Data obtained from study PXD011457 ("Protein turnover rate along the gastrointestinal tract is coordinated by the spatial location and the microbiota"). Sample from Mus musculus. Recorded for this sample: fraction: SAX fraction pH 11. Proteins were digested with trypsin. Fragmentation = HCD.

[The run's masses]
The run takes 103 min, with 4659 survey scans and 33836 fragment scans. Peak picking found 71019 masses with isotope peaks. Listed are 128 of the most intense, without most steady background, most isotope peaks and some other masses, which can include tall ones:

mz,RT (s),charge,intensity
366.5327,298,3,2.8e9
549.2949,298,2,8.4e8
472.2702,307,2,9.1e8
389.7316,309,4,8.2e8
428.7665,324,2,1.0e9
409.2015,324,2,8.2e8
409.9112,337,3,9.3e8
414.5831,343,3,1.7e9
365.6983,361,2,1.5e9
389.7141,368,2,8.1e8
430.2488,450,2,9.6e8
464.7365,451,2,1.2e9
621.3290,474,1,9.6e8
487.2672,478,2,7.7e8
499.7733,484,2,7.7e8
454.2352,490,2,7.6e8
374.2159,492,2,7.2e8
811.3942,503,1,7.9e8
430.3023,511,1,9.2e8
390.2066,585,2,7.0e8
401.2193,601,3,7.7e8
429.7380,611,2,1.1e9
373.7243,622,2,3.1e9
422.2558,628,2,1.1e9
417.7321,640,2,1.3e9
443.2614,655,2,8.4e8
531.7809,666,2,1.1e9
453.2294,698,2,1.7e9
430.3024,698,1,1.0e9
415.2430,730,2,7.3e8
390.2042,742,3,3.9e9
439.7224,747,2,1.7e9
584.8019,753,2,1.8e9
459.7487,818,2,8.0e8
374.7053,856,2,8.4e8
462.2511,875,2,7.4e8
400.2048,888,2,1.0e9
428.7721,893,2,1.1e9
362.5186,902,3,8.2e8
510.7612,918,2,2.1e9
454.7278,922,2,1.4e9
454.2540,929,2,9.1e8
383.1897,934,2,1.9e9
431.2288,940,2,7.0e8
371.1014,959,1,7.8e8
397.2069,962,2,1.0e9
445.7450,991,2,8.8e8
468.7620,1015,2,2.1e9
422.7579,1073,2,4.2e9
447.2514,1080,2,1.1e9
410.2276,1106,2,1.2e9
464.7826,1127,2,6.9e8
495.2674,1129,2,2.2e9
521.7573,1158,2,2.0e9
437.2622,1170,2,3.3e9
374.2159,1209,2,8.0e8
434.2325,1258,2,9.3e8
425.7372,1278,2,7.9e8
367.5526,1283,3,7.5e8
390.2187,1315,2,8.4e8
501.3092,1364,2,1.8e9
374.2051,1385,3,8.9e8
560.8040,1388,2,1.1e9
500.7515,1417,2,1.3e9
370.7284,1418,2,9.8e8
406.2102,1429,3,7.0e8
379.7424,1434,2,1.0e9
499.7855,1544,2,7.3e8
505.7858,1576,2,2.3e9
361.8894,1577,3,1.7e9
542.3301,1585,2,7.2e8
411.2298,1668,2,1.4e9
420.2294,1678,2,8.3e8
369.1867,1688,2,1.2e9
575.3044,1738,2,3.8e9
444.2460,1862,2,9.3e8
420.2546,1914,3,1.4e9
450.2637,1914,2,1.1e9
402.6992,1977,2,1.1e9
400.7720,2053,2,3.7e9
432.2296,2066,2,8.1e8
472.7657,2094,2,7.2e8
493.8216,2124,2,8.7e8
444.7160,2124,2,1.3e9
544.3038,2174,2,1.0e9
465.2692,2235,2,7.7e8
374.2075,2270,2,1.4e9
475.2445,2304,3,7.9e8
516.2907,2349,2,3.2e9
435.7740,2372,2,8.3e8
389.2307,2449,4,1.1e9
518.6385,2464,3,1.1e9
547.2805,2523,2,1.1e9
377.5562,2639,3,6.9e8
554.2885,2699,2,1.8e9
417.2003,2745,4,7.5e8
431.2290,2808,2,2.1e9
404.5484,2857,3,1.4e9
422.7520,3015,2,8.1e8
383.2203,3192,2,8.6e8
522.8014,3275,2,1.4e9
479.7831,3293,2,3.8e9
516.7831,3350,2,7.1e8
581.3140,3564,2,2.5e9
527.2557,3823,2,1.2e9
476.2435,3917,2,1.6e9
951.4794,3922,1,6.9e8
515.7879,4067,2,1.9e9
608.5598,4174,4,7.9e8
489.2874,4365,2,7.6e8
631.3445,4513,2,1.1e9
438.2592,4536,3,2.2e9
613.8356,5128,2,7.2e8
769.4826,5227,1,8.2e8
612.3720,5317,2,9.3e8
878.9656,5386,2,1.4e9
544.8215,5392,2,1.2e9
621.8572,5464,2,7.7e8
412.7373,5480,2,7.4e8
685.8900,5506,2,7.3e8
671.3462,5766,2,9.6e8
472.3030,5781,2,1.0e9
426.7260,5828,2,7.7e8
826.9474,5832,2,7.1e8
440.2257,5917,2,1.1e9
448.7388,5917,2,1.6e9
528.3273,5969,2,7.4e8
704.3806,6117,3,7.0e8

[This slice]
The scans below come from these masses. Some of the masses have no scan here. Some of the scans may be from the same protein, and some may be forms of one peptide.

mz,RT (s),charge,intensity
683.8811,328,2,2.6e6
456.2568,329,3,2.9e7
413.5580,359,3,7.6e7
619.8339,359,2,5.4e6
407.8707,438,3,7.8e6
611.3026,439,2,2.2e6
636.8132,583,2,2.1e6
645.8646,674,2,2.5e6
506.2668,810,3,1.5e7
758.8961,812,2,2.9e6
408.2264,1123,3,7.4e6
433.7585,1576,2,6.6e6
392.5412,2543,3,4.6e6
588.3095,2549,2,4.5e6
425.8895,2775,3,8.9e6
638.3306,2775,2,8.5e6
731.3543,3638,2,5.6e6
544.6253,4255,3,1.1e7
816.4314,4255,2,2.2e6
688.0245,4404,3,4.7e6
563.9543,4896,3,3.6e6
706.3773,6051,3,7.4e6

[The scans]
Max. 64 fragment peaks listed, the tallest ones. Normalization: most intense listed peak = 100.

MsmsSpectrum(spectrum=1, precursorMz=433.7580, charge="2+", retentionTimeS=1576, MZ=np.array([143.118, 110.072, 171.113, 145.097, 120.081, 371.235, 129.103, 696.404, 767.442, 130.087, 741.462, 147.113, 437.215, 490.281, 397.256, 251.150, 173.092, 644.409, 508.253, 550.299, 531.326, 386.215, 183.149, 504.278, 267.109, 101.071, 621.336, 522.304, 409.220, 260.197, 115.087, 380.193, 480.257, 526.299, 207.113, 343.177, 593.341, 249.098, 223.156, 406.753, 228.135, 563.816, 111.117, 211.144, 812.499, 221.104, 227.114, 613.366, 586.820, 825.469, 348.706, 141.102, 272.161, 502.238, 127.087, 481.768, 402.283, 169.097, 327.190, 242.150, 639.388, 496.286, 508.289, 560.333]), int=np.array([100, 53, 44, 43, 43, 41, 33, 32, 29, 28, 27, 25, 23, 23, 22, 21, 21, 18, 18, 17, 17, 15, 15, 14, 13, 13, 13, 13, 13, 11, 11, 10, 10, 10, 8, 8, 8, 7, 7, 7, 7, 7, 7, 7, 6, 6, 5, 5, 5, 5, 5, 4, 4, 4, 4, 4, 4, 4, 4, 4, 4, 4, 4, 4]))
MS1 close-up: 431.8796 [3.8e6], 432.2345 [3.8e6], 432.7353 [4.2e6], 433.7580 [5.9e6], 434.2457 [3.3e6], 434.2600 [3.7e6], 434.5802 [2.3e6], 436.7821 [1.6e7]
Sequence: VAGLEHLK - 99%
Fragment ions: 110.072: H immonium | 129.103: y1-18 | 130.087: y1-17 | 143.118: a2 | 147.113: y1 | 171.113: b2 | 228.135: b3 | 242.150: internal AGL | 260.197: y2 | 348.706: y6(2+) | 380.193: internal LEH | 397.256: y3 | 437.215: internal GLEH | 508.289: y4-18 | 526.299: y4 | 639.388: y5 | 696.404: y6 | 767.442: y7

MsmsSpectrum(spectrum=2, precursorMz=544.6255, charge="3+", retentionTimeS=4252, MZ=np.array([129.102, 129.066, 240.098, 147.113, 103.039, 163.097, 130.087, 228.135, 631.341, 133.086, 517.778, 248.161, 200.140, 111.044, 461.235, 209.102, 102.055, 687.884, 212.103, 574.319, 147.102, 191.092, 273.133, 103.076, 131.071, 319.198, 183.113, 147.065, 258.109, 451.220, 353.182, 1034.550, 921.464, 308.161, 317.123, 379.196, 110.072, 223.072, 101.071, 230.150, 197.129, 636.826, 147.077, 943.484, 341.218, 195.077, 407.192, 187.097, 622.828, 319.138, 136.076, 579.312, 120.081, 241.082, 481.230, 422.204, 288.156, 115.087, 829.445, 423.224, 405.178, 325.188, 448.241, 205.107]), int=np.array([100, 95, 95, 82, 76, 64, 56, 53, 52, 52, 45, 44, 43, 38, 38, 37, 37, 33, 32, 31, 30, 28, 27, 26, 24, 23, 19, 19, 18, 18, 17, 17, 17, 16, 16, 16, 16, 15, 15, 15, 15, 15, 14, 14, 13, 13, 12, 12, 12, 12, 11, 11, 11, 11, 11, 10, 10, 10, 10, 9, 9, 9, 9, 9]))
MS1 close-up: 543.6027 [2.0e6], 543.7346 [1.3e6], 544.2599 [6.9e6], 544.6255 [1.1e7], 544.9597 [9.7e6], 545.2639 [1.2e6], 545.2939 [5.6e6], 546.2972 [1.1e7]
Sequence: EQLNLLSRTEEATK - 99%
Fragment ions: 101.071: Q immonium | 102.055: a1 | 129.102: y1-18 | 130.087: y1-17 | 147.113: y1 | 230.150: y2-18 | 240.098: b2-18 | 241.082: b2-17 | 248.161: y2 | 258.109: b2 | 319.198: y3 | 341.218: internal LNL | 353.182: b3-18 | 448.241: y4 | 461.235: y8(2+) | 517.778: y9(2+) | 574.319: y10(2+) | 622.828: y11-17(2+) | 631.341: y11(2+) | 687.884: y12(2+) | 921.464: y8 | 1034.550: y9

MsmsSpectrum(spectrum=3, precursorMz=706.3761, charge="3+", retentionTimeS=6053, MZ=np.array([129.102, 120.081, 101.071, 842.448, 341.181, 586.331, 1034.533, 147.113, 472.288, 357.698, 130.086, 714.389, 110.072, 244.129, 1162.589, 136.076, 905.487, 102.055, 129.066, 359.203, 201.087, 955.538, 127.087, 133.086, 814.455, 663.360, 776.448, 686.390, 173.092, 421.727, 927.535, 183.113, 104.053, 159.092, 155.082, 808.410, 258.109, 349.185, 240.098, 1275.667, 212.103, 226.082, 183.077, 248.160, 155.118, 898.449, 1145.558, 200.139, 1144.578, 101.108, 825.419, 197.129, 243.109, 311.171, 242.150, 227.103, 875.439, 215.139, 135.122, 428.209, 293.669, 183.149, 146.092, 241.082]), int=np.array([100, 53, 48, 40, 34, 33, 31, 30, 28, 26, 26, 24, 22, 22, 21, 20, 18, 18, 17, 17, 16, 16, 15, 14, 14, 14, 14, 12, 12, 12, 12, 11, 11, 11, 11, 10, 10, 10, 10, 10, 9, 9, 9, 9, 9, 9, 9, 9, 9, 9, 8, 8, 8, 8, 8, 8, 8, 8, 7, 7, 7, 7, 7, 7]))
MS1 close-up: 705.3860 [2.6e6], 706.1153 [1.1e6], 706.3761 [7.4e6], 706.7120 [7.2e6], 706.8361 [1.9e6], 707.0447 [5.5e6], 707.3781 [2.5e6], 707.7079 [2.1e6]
Sequence: RTTLNQQIQEELC[+57.0215]RVTK - 99%
Fragment ions: 101.071: Q immonium | 101.108: K immonium | 102.055: E immonium | 129.102: y1-18 | 130.086: y1-17 | 147.113: y1 | 248.160: y2 | 293.669: b5(2+) | 349.185: b6-17(2+) | 357.698: b6(2+) | 359.203: b3 | 421.727: b7(2+) | 472.288: b4 | 586.331: b5 | 663.360: y5 | 686.390: a6 | 714.389: b6 | 776.448: y6 | 814.455: a7 | 825.419: b7-17 | 842.448: b7 | 905.487: y7 | 927.535: a8 | 955.538: b8 | 1034.533: y8 | 1144.578: y9-18 | 1145.558: y9-17 | 1162.589: y9 | 1275.667: y10

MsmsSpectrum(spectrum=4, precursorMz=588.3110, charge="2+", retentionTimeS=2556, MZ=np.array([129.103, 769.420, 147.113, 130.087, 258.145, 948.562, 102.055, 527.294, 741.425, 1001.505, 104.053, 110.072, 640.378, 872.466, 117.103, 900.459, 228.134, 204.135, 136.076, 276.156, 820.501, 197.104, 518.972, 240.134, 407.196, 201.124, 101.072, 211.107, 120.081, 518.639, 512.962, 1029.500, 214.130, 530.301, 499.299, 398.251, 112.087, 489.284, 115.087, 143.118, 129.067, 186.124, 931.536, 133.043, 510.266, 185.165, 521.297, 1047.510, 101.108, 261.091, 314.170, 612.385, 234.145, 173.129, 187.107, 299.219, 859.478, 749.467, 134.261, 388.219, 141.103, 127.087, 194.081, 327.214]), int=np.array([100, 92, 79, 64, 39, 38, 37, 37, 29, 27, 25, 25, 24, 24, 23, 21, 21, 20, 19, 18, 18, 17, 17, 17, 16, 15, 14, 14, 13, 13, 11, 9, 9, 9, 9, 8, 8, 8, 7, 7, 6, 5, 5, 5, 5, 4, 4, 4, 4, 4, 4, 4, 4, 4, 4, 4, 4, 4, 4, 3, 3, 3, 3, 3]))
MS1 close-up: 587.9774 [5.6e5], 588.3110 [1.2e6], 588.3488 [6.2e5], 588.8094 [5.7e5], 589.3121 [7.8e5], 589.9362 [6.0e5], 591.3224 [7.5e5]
Sequence: GRIAELEMEK - 99%
Fragment ions: 101.108: K immonium | 102.055: E immonium | 104.053: M immonium | 112.087: R-17 immonium | 129.103: y1-18 | 130.087: y1-17 | 147.113: y1 | 197.104: b2-17 | 214.130: b2 | 258.145: y2-18 | 261.091: internal EM | 276.156: y2 | 299.219: a3 | 314.170: internal IAE | 327.214: b3 | 398.251: b4 | 407.196: y3 | 499.299: a5 | 510.266: b5-17 | 527.294: b5 | 612.385: a6 | 640.378: b6 | 741.425: a7 | 769.420: b7 | 872.466: a8 | 900.459: b8 | 1001.505: a9 | 1029.500: b9

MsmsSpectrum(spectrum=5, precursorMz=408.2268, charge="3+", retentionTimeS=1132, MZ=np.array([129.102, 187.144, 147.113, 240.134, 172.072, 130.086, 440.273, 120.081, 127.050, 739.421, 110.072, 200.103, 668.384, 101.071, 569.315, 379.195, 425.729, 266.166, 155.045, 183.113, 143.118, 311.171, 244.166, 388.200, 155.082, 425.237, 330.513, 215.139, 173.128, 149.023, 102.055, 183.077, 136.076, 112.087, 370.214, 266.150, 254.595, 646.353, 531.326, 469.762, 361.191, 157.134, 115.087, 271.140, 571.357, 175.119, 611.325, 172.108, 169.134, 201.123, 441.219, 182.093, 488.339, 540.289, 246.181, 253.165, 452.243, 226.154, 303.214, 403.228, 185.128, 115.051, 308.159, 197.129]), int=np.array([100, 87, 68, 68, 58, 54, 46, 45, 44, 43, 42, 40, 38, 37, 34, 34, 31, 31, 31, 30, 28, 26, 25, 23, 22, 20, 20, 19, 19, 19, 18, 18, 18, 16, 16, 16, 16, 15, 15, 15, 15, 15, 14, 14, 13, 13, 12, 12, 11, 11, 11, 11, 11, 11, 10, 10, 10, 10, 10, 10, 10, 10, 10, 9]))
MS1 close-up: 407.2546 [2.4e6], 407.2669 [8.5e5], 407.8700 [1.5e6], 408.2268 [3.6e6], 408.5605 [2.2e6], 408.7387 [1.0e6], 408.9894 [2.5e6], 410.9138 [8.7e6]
Sequence: GNLAQAVEHRK - 99%
Fragment ions: 101.071: Q immonium | 102.055: E immonium | 110.072: H immonium | 112.087: R-17 immonium | 129.102: y1-18 | 130.086: y1-17 | 147.113: y1 | 155.045: b2-17 | 172.072: b2 | 271.140: internal AQA | 303.214: y2 | 370.214: y6(2+) | 425.237: y7-18(2+) | 425.729: y7-17(2+) | 440.273: y3 | 469.762: y8(2+) | 569.315: y4 | 668.384: y5 | 739.421: y6

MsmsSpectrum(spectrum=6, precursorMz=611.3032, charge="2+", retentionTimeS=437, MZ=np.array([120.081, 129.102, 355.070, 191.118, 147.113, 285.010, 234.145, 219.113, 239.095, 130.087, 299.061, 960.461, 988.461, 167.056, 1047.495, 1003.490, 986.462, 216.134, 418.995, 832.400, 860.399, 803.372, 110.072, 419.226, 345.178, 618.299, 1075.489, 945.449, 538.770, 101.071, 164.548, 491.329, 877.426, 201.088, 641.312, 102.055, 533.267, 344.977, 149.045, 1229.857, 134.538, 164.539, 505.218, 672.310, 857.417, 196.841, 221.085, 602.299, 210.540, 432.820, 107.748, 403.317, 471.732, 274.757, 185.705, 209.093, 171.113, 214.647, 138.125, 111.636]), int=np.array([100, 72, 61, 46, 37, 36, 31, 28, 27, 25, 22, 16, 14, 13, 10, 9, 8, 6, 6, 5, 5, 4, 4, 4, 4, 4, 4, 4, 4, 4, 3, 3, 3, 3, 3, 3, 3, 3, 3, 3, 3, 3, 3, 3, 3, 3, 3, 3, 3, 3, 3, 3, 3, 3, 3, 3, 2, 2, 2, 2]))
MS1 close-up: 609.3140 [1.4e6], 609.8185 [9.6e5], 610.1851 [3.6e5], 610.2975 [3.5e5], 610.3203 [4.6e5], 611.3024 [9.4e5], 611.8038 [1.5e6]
Sequence: FAENRANGQSK - 99%
Fragment ions: 101.071: Q immonium | 102.055: E immonium | 120.081: F immonium | 129.102: y1-18 | 130.087: y1-17 | 147.113: y1 | 191.118: a2 | 201.088: internal AE | 216.134: y2-18 | 219.113: b2 | 234.145: y2 | 419.226: y4 | 533.267: y5 | 602.299: p-18(2+) | 618.299: b5 | 672.310: b6-17 | 803.372: b7 | 832.400: a8 | 857.417: y8-17 | 860.399: b8 | 960.461: a9 | 986.462: y9-17 | 988.461: b9 | 1003.490: y9 | 1047.495: a10 | 1075.489: b10

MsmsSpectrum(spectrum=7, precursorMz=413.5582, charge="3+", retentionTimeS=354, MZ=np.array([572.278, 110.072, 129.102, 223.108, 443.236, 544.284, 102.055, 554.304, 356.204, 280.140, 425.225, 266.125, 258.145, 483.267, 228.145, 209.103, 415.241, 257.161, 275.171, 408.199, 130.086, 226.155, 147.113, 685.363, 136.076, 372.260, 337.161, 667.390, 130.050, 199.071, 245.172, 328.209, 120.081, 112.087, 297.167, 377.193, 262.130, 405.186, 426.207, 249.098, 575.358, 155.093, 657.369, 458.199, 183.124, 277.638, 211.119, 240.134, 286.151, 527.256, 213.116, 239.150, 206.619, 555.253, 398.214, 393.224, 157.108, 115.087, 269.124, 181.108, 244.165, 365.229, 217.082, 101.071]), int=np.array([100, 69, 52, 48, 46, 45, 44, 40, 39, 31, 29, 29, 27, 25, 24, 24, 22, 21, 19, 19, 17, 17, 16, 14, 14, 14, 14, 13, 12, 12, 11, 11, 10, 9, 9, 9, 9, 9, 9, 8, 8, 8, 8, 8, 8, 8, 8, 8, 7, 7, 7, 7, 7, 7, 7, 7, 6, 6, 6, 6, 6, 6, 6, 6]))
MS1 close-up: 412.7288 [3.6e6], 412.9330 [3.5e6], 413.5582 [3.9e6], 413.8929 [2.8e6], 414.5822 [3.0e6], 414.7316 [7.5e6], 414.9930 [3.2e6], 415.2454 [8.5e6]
Sequence: RAQSELAAHQK - 99%
Fragment ions: 101.071: Q immonium | 102.055: E immonium | 110.072: H immonium | 112.087: R-17 immonium | 129.102: y1-18 | 130.086: y1-17 | 147.113: y1 | 181.108: internal AH-28 | 199.071: internal SE-18 | 206.619: y3(2+) | 209.103: internal AH | 211.119: b2-17 | 213.116: b4-18(2+) | 217.082: internal SE | 228.145: b2 | 257.161: y2-18 | 258.145: y2-17 | 266.125: internal HQ | 275.171: y2 | 277.638: b5-18(2+) | 280.140: internal AAH | 328.209: a3 | 337.161: internal AHQ | 356.204: b3 | 393.224: internal LAAH | 408.199: internal AAHQ | 415.241: a4 | 425.225: b4-18 | 426.207: b4-17 | 443.236: b4 | 483.267: y4 | 544.284: a5 | 554.304: y5 | 555.253: b5-17 | 572.278: b5 | 657.369: a6 | 667.390: y6 | 685.363: b6

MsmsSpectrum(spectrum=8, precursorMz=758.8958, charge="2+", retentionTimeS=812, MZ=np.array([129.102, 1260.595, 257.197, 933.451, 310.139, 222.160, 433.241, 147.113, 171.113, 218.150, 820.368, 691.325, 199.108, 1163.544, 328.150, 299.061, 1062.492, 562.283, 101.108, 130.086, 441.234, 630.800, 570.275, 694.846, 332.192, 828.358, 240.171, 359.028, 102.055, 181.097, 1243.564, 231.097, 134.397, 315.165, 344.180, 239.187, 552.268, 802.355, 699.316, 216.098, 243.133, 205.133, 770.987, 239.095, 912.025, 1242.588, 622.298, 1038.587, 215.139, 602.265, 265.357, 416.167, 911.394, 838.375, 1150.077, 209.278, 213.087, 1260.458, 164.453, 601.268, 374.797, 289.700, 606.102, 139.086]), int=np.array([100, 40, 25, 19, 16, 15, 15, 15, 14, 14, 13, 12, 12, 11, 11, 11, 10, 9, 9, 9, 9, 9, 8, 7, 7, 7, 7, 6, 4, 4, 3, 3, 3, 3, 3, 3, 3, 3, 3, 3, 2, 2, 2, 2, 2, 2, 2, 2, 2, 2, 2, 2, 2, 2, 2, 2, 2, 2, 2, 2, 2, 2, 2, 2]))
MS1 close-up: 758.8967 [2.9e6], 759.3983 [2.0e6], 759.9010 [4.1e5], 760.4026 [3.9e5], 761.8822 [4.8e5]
Sequence: KKPTELEEETNAK - 99%
Fragment ions: 101.108: a1 | 102.055: E immonium | 129.102: y1-18 | 130.086: y1-17 | 147.113: y1 | 171.113: internal PT-28 | 181.097: internal PT-18 | 199.108: internal PT | 213.087: internal TE-18 | 215.139: internal EL-28 | 216.098: internal TN | 218.150: y2 | 231.097: internal TE | 239.187: b2-18 | 240.171: b2-17 | 243.133: internal EL | 257.197: b2 | 310.139: internal PTE-18 | 315.165: y3-17 | 328.150: internal PTE | 332.192: y3 | 344.180: internal TEL | 433.241: y4 | 441.234: internal PTEL | 562.283: y5 | 570.275: internal PTELE | 630.800: y11(2+) | 691.325: y6 | 694.846: y12(2+) | 699.316: internal PTELEE | 802.355: y7-18 | 820.368: y7 | 933.451: y8 | 1062.492: y9 | 1163.544: y10 | 1242.588: y11-18 | 1243.564: y11-17 | 1260.595: y11

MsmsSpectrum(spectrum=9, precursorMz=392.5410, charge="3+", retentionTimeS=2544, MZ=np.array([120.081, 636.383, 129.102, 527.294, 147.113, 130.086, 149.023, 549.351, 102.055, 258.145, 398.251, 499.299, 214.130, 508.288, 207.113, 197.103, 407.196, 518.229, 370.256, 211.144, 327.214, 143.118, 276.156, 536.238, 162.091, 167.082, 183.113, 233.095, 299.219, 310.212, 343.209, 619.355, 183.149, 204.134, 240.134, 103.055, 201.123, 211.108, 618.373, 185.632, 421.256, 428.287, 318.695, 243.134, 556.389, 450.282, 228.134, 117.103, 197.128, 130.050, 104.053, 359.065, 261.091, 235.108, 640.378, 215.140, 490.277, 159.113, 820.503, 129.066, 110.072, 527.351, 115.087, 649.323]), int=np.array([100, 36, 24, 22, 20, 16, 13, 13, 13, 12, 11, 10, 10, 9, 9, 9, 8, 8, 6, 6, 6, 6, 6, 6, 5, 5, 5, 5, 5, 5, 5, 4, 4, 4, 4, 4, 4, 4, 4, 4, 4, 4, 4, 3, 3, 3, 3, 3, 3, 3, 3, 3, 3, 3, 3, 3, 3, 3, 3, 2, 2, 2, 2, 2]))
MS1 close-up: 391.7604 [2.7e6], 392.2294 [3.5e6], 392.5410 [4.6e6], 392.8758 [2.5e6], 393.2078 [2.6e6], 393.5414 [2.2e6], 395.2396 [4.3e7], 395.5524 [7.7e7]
The same neutral mass as scan 4, at another charge and at about the same time. Recurring here: scan 4's b2, b3, b4, b5, b6, y1, y2 and y3.
Sequence: GRIAELEMEK - 99%
Fragment ions: 102.055: E immonium | 104.053: M immonium | 129.102: y1-18 | 130.086: y1-17 | 147.113: y1 | 197.103: b2-17 | 214.130: b2 | 258.145: y2-18 | 276.156: y2 | 299.219: a3 | 327.214: b3 | 370.256: a4 | 398.251: b4 | 407.196: y3 | 499.299: a5 | 518.229: y4-18 | 527.294: b5 | 536.238: y4 | 640.378: b6 | 649.323: y5

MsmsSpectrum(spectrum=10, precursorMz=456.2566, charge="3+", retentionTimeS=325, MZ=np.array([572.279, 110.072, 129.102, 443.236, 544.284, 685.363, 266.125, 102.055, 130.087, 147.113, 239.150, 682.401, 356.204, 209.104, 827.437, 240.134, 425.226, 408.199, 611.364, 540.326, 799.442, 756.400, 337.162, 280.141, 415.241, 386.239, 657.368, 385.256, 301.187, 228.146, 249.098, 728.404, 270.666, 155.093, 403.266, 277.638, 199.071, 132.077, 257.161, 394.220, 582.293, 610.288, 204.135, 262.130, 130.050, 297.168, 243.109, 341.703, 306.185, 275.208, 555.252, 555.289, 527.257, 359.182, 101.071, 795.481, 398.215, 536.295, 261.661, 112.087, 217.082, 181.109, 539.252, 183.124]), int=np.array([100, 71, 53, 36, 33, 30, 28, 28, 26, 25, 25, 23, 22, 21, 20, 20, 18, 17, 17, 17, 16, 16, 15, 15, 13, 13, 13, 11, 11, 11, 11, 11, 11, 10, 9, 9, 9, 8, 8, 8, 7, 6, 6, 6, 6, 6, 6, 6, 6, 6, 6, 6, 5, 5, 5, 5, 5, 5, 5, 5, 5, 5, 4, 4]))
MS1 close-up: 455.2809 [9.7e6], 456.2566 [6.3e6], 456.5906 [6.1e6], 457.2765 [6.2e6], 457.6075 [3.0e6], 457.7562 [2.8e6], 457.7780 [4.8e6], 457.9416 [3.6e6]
Against scan 7, this peptide measures about 128.10 Da heavier. Recurring here: scan 7's b2, b3, b4, b5, b6 and y1. Shifted by that mass, divided by the ion's charge: that scan's y2 to 403.266 (y3 here), y3(2+) to 270.666 (y4(2+) here), y4 to 611.364 (y5 here), y5 to 682.401 (y6 here), y6 to 795.481 (y7 here).
Sequence: RAQSELAAHQKK - 99%
Fragment ions: 101.071: Q immonium | 102.055: E immonium | 110.072: H immonium | 112.087: R-17 immonium | 129.102: y1-18 | 130.087: y1-17 | 147.113: y1 | 181.109: internal AH-28 | 199.071: internal SE-18 | 209.104: internal AH | 217.082: internal SE | 228.146: b2 | 257.161: internal QK | 266.125: internal HQ | 270.666: y4(2+) | 275.208: y2 | 277.638: b5-18(2+) | 280.141: internal AAH | 306.185: y5(2+) | 337.162: internal AHQ | 341.703: y6(2+) | 356.204: b3 | 385.256: y3-18 | 386.239: y3-17 | 394.220: internal HQK | 403.266: y3 | 408.199: internal AAHQ | 415.241: a4 | 425.226: b4-18 | 443.236: b4 | 540.326: y4 | 544.284: a5 | 555.252: b5-17 | 572.279: b5 | 611.364: y5 | 657.368: a6 | 682.401: y6 | 685.363: b6 | 728.404: a7 | 756.400: b7 | 795.481: y7 | 799.442: a8 | 827.437: b8

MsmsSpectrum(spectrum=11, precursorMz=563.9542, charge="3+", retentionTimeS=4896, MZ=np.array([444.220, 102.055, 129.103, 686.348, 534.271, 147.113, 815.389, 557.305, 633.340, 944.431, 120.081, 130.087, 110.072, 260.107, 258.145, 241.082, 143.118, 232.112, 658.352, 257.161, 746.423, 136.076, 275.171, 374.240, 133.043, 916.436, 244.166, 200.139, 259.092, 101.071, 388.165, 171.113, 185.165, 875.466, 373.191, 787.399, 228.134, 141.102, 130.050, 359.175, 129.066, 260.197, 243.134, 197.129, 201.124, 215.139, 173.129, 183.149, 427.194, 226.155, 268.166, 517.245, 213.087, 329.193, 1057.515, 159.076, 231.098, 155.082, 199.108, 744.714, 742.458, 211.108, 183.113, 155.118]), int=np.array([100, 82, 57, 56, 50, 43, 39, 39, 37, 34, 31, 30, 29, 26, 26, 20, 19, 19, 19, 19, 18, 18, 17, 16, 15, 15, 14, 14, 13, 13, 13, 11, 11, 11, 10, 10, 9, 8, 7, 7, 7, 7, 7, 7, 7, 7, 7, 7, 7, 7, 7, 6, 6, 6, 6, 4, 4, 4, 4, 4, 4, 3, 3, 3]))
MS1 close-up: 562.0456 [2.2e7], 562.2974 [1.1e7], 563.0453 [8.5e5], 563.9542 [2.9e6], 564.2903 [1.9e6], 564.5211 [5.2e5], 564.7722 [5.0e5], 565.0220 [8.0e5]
Sequence: RTADLEEELVC[+57.0215]VQK - 99%
Fragment ions: 101.071: Q immonium | 102.055: E immonium | 129.103: y1-18 | 130.087: y1-17 | 133.043: C(cam) immonium | 147.113: y1 | 200.139: internal VQ-28 | 215.139: internal LE-28 | 228.134: internal VQ | 231.098: internal EE-28 | 232.112: internal VC[+57.0215]-28 | 241.082: internal EE-18 | 243.134: internal LE | 257.161: y2-18 | 258.145: y2-17 | 259.092: internal EE | 260.107: internal VC[+57.0215] | 275.171: y2 | 329.193: b3 | 359.175: internal VC[+57.0215]V | 373.191: internal LVC[+57.0215] | 374.240: y3 | 388.165: internal C[+57.0215]VQ | 427.194: b4-17 | 444.220: b4 | 517.245: y4-17 | 534.271: y4 | 557.305: b5 | 633.340: y5 | 658.352: a6 | 686.348: b6 | 746.423: y6 | 787.399: a7 | 815.389: b7 | 875.466: y7 | 916.436: a8 | 944.431: b8 | 1057.515: b9

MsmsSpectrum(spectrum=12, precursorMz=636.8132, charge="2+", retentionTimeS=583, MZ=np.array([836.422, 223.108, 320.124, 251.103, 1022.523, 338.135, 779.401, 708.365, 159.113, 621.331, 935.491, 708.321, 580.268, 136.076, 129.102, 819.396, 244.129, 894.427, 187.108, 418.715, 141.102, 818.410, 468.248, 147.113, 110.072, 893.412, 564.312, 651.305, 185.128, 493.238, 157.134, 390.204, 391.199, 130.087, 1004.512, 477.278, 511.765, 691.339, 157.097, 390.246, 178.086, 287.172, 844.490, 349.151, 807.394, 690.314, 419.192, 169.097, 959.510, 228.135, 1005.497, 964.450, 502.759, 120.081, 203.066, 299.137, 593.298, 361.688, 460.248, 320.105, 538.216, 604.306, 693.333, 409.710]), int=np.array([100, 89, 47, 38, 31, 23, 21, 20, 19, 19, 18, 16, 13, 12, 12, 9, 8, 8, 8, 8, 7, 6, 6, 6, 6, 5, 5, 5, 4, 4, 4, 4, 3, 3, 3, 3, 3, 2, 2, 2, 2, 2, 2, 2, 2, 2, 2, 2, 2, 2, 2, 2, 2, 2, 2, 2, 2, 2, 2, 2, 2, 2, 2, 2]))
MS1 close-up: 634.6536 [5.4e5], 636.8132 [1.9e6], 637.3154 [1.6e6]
Sequence: SYSVGASGSSSRK - 99%
Fragment ions: 129.102: y1-18 | 130.087: y1-17 | 136.076: Y immonium | 147.113: y1 | 157.097: internal VG | 159.113: internal SV-28 | 169.097: internal SV-18 | 187.108: internal SV | 223.108: a2 | 228.135: internal VGA | 244.129: internal SVG | 251.103: b2 | 320.124: b3-18 | 338.135: b3 | 390.204: y8(2+) | 390.246: y3 | 409.710: y9-18(2+) | 418.715: y9(2+) | 419.192: b4-18 | 460.248: y4-17 | 468.248: y10(2+) | 477.278: y4 | 502.759: y11-18(2+) | 511.765: y11(2+) | 564.312: y5 | 593.298: y12(2+) | 604.306: y6-17 | 621.331: y6 | 691.339: y7-17 | 708.365: y7 | 779.401: y8 | 818.410: y9-18 | 819.396: y9-17 | 836.422: y9 | 935.491: y10 | 1004.512: y11-18 | 1005.497: y11-17 | 1022.523: y11

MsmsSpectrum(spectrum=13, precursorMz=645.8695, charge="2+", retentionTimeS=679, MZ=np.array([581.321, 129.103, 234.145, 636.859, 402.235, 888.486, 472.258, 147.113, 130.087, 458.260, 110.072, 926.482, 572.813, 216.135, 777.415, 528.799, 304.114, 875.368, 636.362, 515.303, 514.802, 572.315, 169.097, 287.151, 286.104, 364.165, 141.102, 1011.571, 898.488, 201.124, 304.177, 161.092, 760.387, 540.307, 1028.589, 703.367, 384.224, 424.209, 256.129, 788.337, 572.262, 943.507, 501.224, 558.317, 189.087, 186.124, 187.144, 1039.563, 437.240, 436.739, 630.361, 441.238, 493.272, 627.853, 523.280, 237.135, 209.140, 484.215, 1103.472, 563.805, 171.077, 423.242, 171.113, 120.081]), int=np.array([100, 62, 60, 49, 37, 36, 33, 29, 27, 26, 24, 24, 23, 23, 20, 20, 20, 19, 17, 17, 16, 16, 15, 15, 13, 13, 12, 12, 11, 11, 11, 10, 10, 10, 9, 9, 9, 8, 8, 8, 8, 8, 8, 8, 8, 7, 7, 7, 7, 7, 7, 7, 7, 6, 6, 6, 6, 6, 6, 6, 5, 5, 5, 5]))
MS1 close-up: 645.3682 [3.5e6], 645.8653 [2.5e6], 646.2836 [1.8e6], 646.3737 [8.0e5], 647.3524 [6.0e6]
Sequence: RNRAISSSAISK with an M+1 precursor - 80%
Fragment ions: 129.103: y1-18 | 130.087: y1-17 | 147.113: y1 | 216.135: y2-18 | 234.145: y2 | 423.242: y9-18(2+) | 436.739: b8(2+) | 437.240: b8(2+)+i | 472.258: b9(2+) | 528.799: b10(2+) | 558.317: y11-18(2+) | 563.805: b11-17(2+) | 572.315: b11(2+) | 572.813: b11(2+)+i | 636.362: p-18(2+) | 636.859: p-17(2+) | 926.482: b9-17 | 943.507: b9 | 1039.563: b10-17

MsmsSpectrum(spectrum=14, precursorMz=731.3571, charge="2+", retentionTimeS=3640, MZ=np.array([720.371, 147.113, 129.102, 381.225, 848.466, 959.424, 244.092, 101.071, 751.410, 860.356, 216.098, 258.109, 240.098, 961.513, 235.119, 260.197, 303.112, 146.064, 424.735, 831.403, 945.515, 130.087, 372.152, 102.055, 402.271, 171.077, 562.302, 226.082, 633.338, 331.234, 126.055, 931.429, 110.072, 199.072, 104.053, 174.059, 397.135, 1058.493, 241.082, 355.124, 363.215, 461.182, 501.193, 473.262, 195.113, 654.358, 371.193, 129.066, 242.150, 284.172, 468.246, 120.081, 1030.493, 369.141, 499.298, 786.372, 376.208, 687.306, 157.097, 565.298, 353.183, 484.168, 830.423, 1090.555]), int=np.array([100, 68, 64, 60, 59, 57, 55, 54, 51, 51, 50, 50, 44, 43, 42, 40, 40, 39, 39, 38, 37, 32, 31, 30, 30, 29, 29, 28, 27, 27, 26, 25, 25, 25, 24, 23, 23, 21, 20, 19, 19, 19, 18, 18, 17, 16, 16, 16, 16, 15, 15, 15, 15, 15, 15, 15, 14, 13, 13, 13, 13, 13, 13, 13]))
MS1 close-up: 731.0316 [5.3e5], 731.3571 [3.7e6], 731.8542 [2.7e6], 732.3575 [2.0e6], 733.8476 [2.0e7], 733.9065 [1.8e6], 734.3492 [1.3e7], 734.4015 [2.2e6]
Sequence: NEQELQSAC[+57.0215]AALK - 99%
Fragment ions: 101.071: Q immonium | 102.055: E immonium | 129.102: y1-18 | 130.087: y1-17 | 147.113: y1 | 216.098: a2 | 226.082: b2-18 | 244.092: b2 | 260.197: y2 | 303.112: internal AC[+57.0215]A | 331.234: y3 | 353.183: internal QEL-18 | 355.124: b3-17 | 371.193: internal QEL | 372.152: b3 | 402.271: y4 | 484.168: b4-17 | 501.193: b4 | 562.302: y5 | 633.338: y6 | 720.371: y7 | 830.423: y8-18 | 831.403: y8-17 | 961.513: y9 | 1090.555: y10

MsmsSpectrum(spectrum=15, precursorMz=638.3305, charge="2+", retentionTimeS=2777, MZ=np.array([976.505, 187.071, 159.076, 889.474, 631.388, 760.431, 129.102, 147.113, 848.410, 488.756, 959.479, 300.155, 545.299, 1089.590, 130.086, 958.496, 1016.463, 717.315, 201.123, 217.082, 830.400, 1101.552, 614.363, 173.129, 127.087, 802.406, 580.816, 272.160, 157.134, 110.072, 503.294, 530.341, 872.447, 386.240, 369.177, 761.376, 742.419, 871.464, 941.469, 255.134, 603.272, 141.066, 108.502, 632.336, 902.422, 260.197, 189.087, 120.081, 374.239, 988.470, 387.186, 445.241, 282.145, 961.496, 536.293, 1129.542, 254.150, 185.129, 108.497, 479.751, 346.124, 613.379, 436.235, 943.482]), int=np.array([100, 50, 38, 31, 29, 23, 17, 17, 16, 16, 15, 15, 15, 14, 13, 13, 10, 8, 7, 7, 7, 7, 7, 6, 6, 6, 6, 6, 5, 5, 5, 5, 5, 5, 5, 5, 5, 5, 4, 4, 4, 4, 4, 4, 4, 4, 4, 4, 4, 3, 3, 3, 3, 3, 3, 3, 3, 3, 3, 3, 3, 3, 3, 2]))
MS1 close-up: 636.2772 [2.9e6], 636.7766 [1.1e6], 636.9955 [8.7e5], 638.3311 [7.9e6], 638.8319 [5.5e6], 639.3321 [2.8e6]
Sequence: DALSEETRNLK - 99%
Fragment ions: 129.102: y1-18 | 130.086: y1-17 | 147.113: y1 | 157.134: internal AL-28 | 159.076: a2 | 173.129: internal LS-28 | 185.129: internal AL | 187.071: b2 | 189.087: internal SE-28 | 201.123: internal LS | 217.082: internal SE | 260.197: y2 | 272.160: a3 | 282.145: b3-18 | 300.155: b3 | 346.124: internal SEE | 369.177: b4-18 | 374.239: y3 | 387.186: b4 | 436.235: y7-18(2+) | 445.241: y7(2+) | 479.751: y8-18(2+) | 488.756: y8(2+) | 530.341: y4 | 536.293: y9-18(2+) | 545.299: y9(2+) | 580.816: y10(2+) | 613.379: y5-18 | 614.363: y5-17 | 631.388: y5 | 742.419: y6-18 | 760.431: y6 | 871.464: y7-18 | 872.447: y7-17 | 889.474: y7 | 902.422: b8 | 958.496: y8-18 | 959.479: y8-17 | 976.505: y8 | 988.470: a9 | 1016.463: b9 | 1089.590: y9 | 1101.552: a10 | 1129.542: b10

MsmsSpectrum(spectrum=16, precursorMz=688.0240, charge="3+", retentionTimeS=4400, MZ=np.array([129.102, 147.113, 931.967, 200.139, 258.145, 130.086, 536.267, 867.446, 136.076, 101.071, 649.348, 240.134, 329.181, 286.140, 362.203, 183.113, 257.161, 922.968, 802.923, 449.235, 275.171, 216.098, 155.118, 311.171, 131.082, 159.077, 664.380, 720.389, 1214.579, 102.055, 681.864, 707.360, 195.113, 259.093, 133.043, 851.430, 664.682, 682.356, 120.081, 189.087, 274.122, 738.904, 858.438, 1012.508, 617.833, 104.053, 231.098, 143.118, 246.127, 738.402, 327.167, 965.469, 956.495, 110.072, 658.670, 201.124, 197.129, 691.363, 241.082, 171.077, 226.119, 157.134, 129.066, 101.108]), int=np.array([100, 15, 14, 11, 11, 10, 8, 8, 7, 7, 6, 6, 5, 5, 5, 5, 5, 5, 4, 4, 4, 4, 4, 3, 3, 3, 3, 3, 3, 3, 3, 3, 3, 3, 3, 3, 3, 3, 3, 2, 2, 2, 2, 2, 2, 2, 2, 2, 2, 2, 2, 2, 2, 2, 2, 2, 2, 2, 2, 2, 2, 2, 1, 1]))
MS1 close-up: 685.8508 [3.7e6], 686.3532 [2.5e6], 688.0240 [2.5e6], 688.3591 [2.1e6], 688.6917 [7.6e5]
Sequence: AKEEELQRLNMALSSSQK - 99%
Fragment ions: 101.071: Q immonium | 101.108: K immonium | 102.055: E immonium | 104.053: M immonium | 129.102: y1-18 | 130.086: y1-17 | 147.113: y1 | 183.113: b2-17 | 200.139: b2 | 201.124: internal LS | 216.098: internal SQ | 231.098: internal EE-28 | 241.082: internal EE-18 | 257.161: y2-18 | 258.145: y2-17 | 259.093: internal EE | 275.171: y2 | 311.171: b3-18 | 329.181: b3 | 362.203: y3 | 449.235: y4 | 536.267: y5 | 617.833: y11(2+) | 649.348: y6 | 681.864: y12(2+) | 707.360: b12(2+) | 720.389: y7 | 738.402: y13(2+) | 738.904: y13(2+)+i | 802.923: y14(2+) | 851.430: y8 | 858.438: y15-18(2+) | 867.446: y15(2+) | 922.968: y16-18(2+) | 931.967: y16(2+) | 965.469: y9

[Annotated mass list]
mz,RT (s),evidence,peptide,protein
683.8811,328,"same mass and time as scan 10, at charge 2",RAQSELAAHQKK,Psma1
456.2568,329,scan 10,RAQSELAAHQKK,Psma1
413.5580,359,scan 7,RAQSELAAHQK,Psma1
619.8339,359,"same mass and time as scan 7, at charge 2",RAQSELAAHQK,Psma1
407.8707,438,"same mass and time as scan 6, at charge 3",FAENRANGQSK,Cpsf7
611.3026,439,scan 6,FAENRANGQSK,Cpsf7
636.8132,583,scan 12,SYSVGASGSSSRK,Cpsf7
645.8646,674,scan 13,RNRAISSSAISK with an M+1 precursor (uncertain),"Cpsf7, if the peptide is right"
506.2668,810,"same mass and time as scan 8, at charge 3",KKPTELEEETNAK,Golgb1
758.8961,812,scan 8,KKPTELEEETNAK,Golgb1
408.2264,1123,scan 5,GNLAQAVEHRK,Golgb1
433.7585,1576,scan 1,VAGLEHLK,Golgb1
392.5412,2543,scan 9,GRIAELEMEK,Golgb1
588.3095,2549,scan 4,GRIAELEMEK,Golgb1
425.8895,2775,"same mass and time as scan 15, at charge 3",DALSEETRNLK,Golgb1
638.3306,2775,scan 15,DALSEETRNLK,Golgb1
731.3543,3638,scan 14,NEQELQSAC[+57.0215]AALK,Golgb1
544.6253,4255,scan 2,EQLNLLSRTEEATK,Golgb1
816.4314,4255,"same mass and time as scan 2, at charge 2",EQLNLLSRTEEATK,Golgb1
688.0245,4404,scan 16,AKEEELQRLNMALSSSQK,Golgb1
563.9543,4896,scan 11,RTADLEEELVC[+57.0215]VQK,Golgb1
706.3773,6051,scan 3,RTTLNQQIQEELC[+57.0215]RVTK,Golgb1

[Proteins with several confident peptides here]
- Scans 1, 2, 3, 4, 5, 8, 9, 11, 14, 15 and 16: 10 peptides of Golgb1 protein (Golgb1, B2RWW2). These scans cover residues 395-407, 934-947, 1370-1377, 1455-1467, 1738-1748, 1835-1844, 1882-1898, 2049-2059 and 2617-2648 of its 3238 residues.
- Scans 6 and 12: 2 peptides of Cleavage and polyadenylation specificity factor subunit 7 (Cpsf7, Q8BTV2). These scans cover residues 115-125 and 407-419 of its 471 residues. Scan 13 may belong here too.
- Scans 7 and 10: 2 peptides of Proteasome subunit alpha type-1 (Psma1, Q9R1P4). These scans cover residues 51-62 of its 263 residues.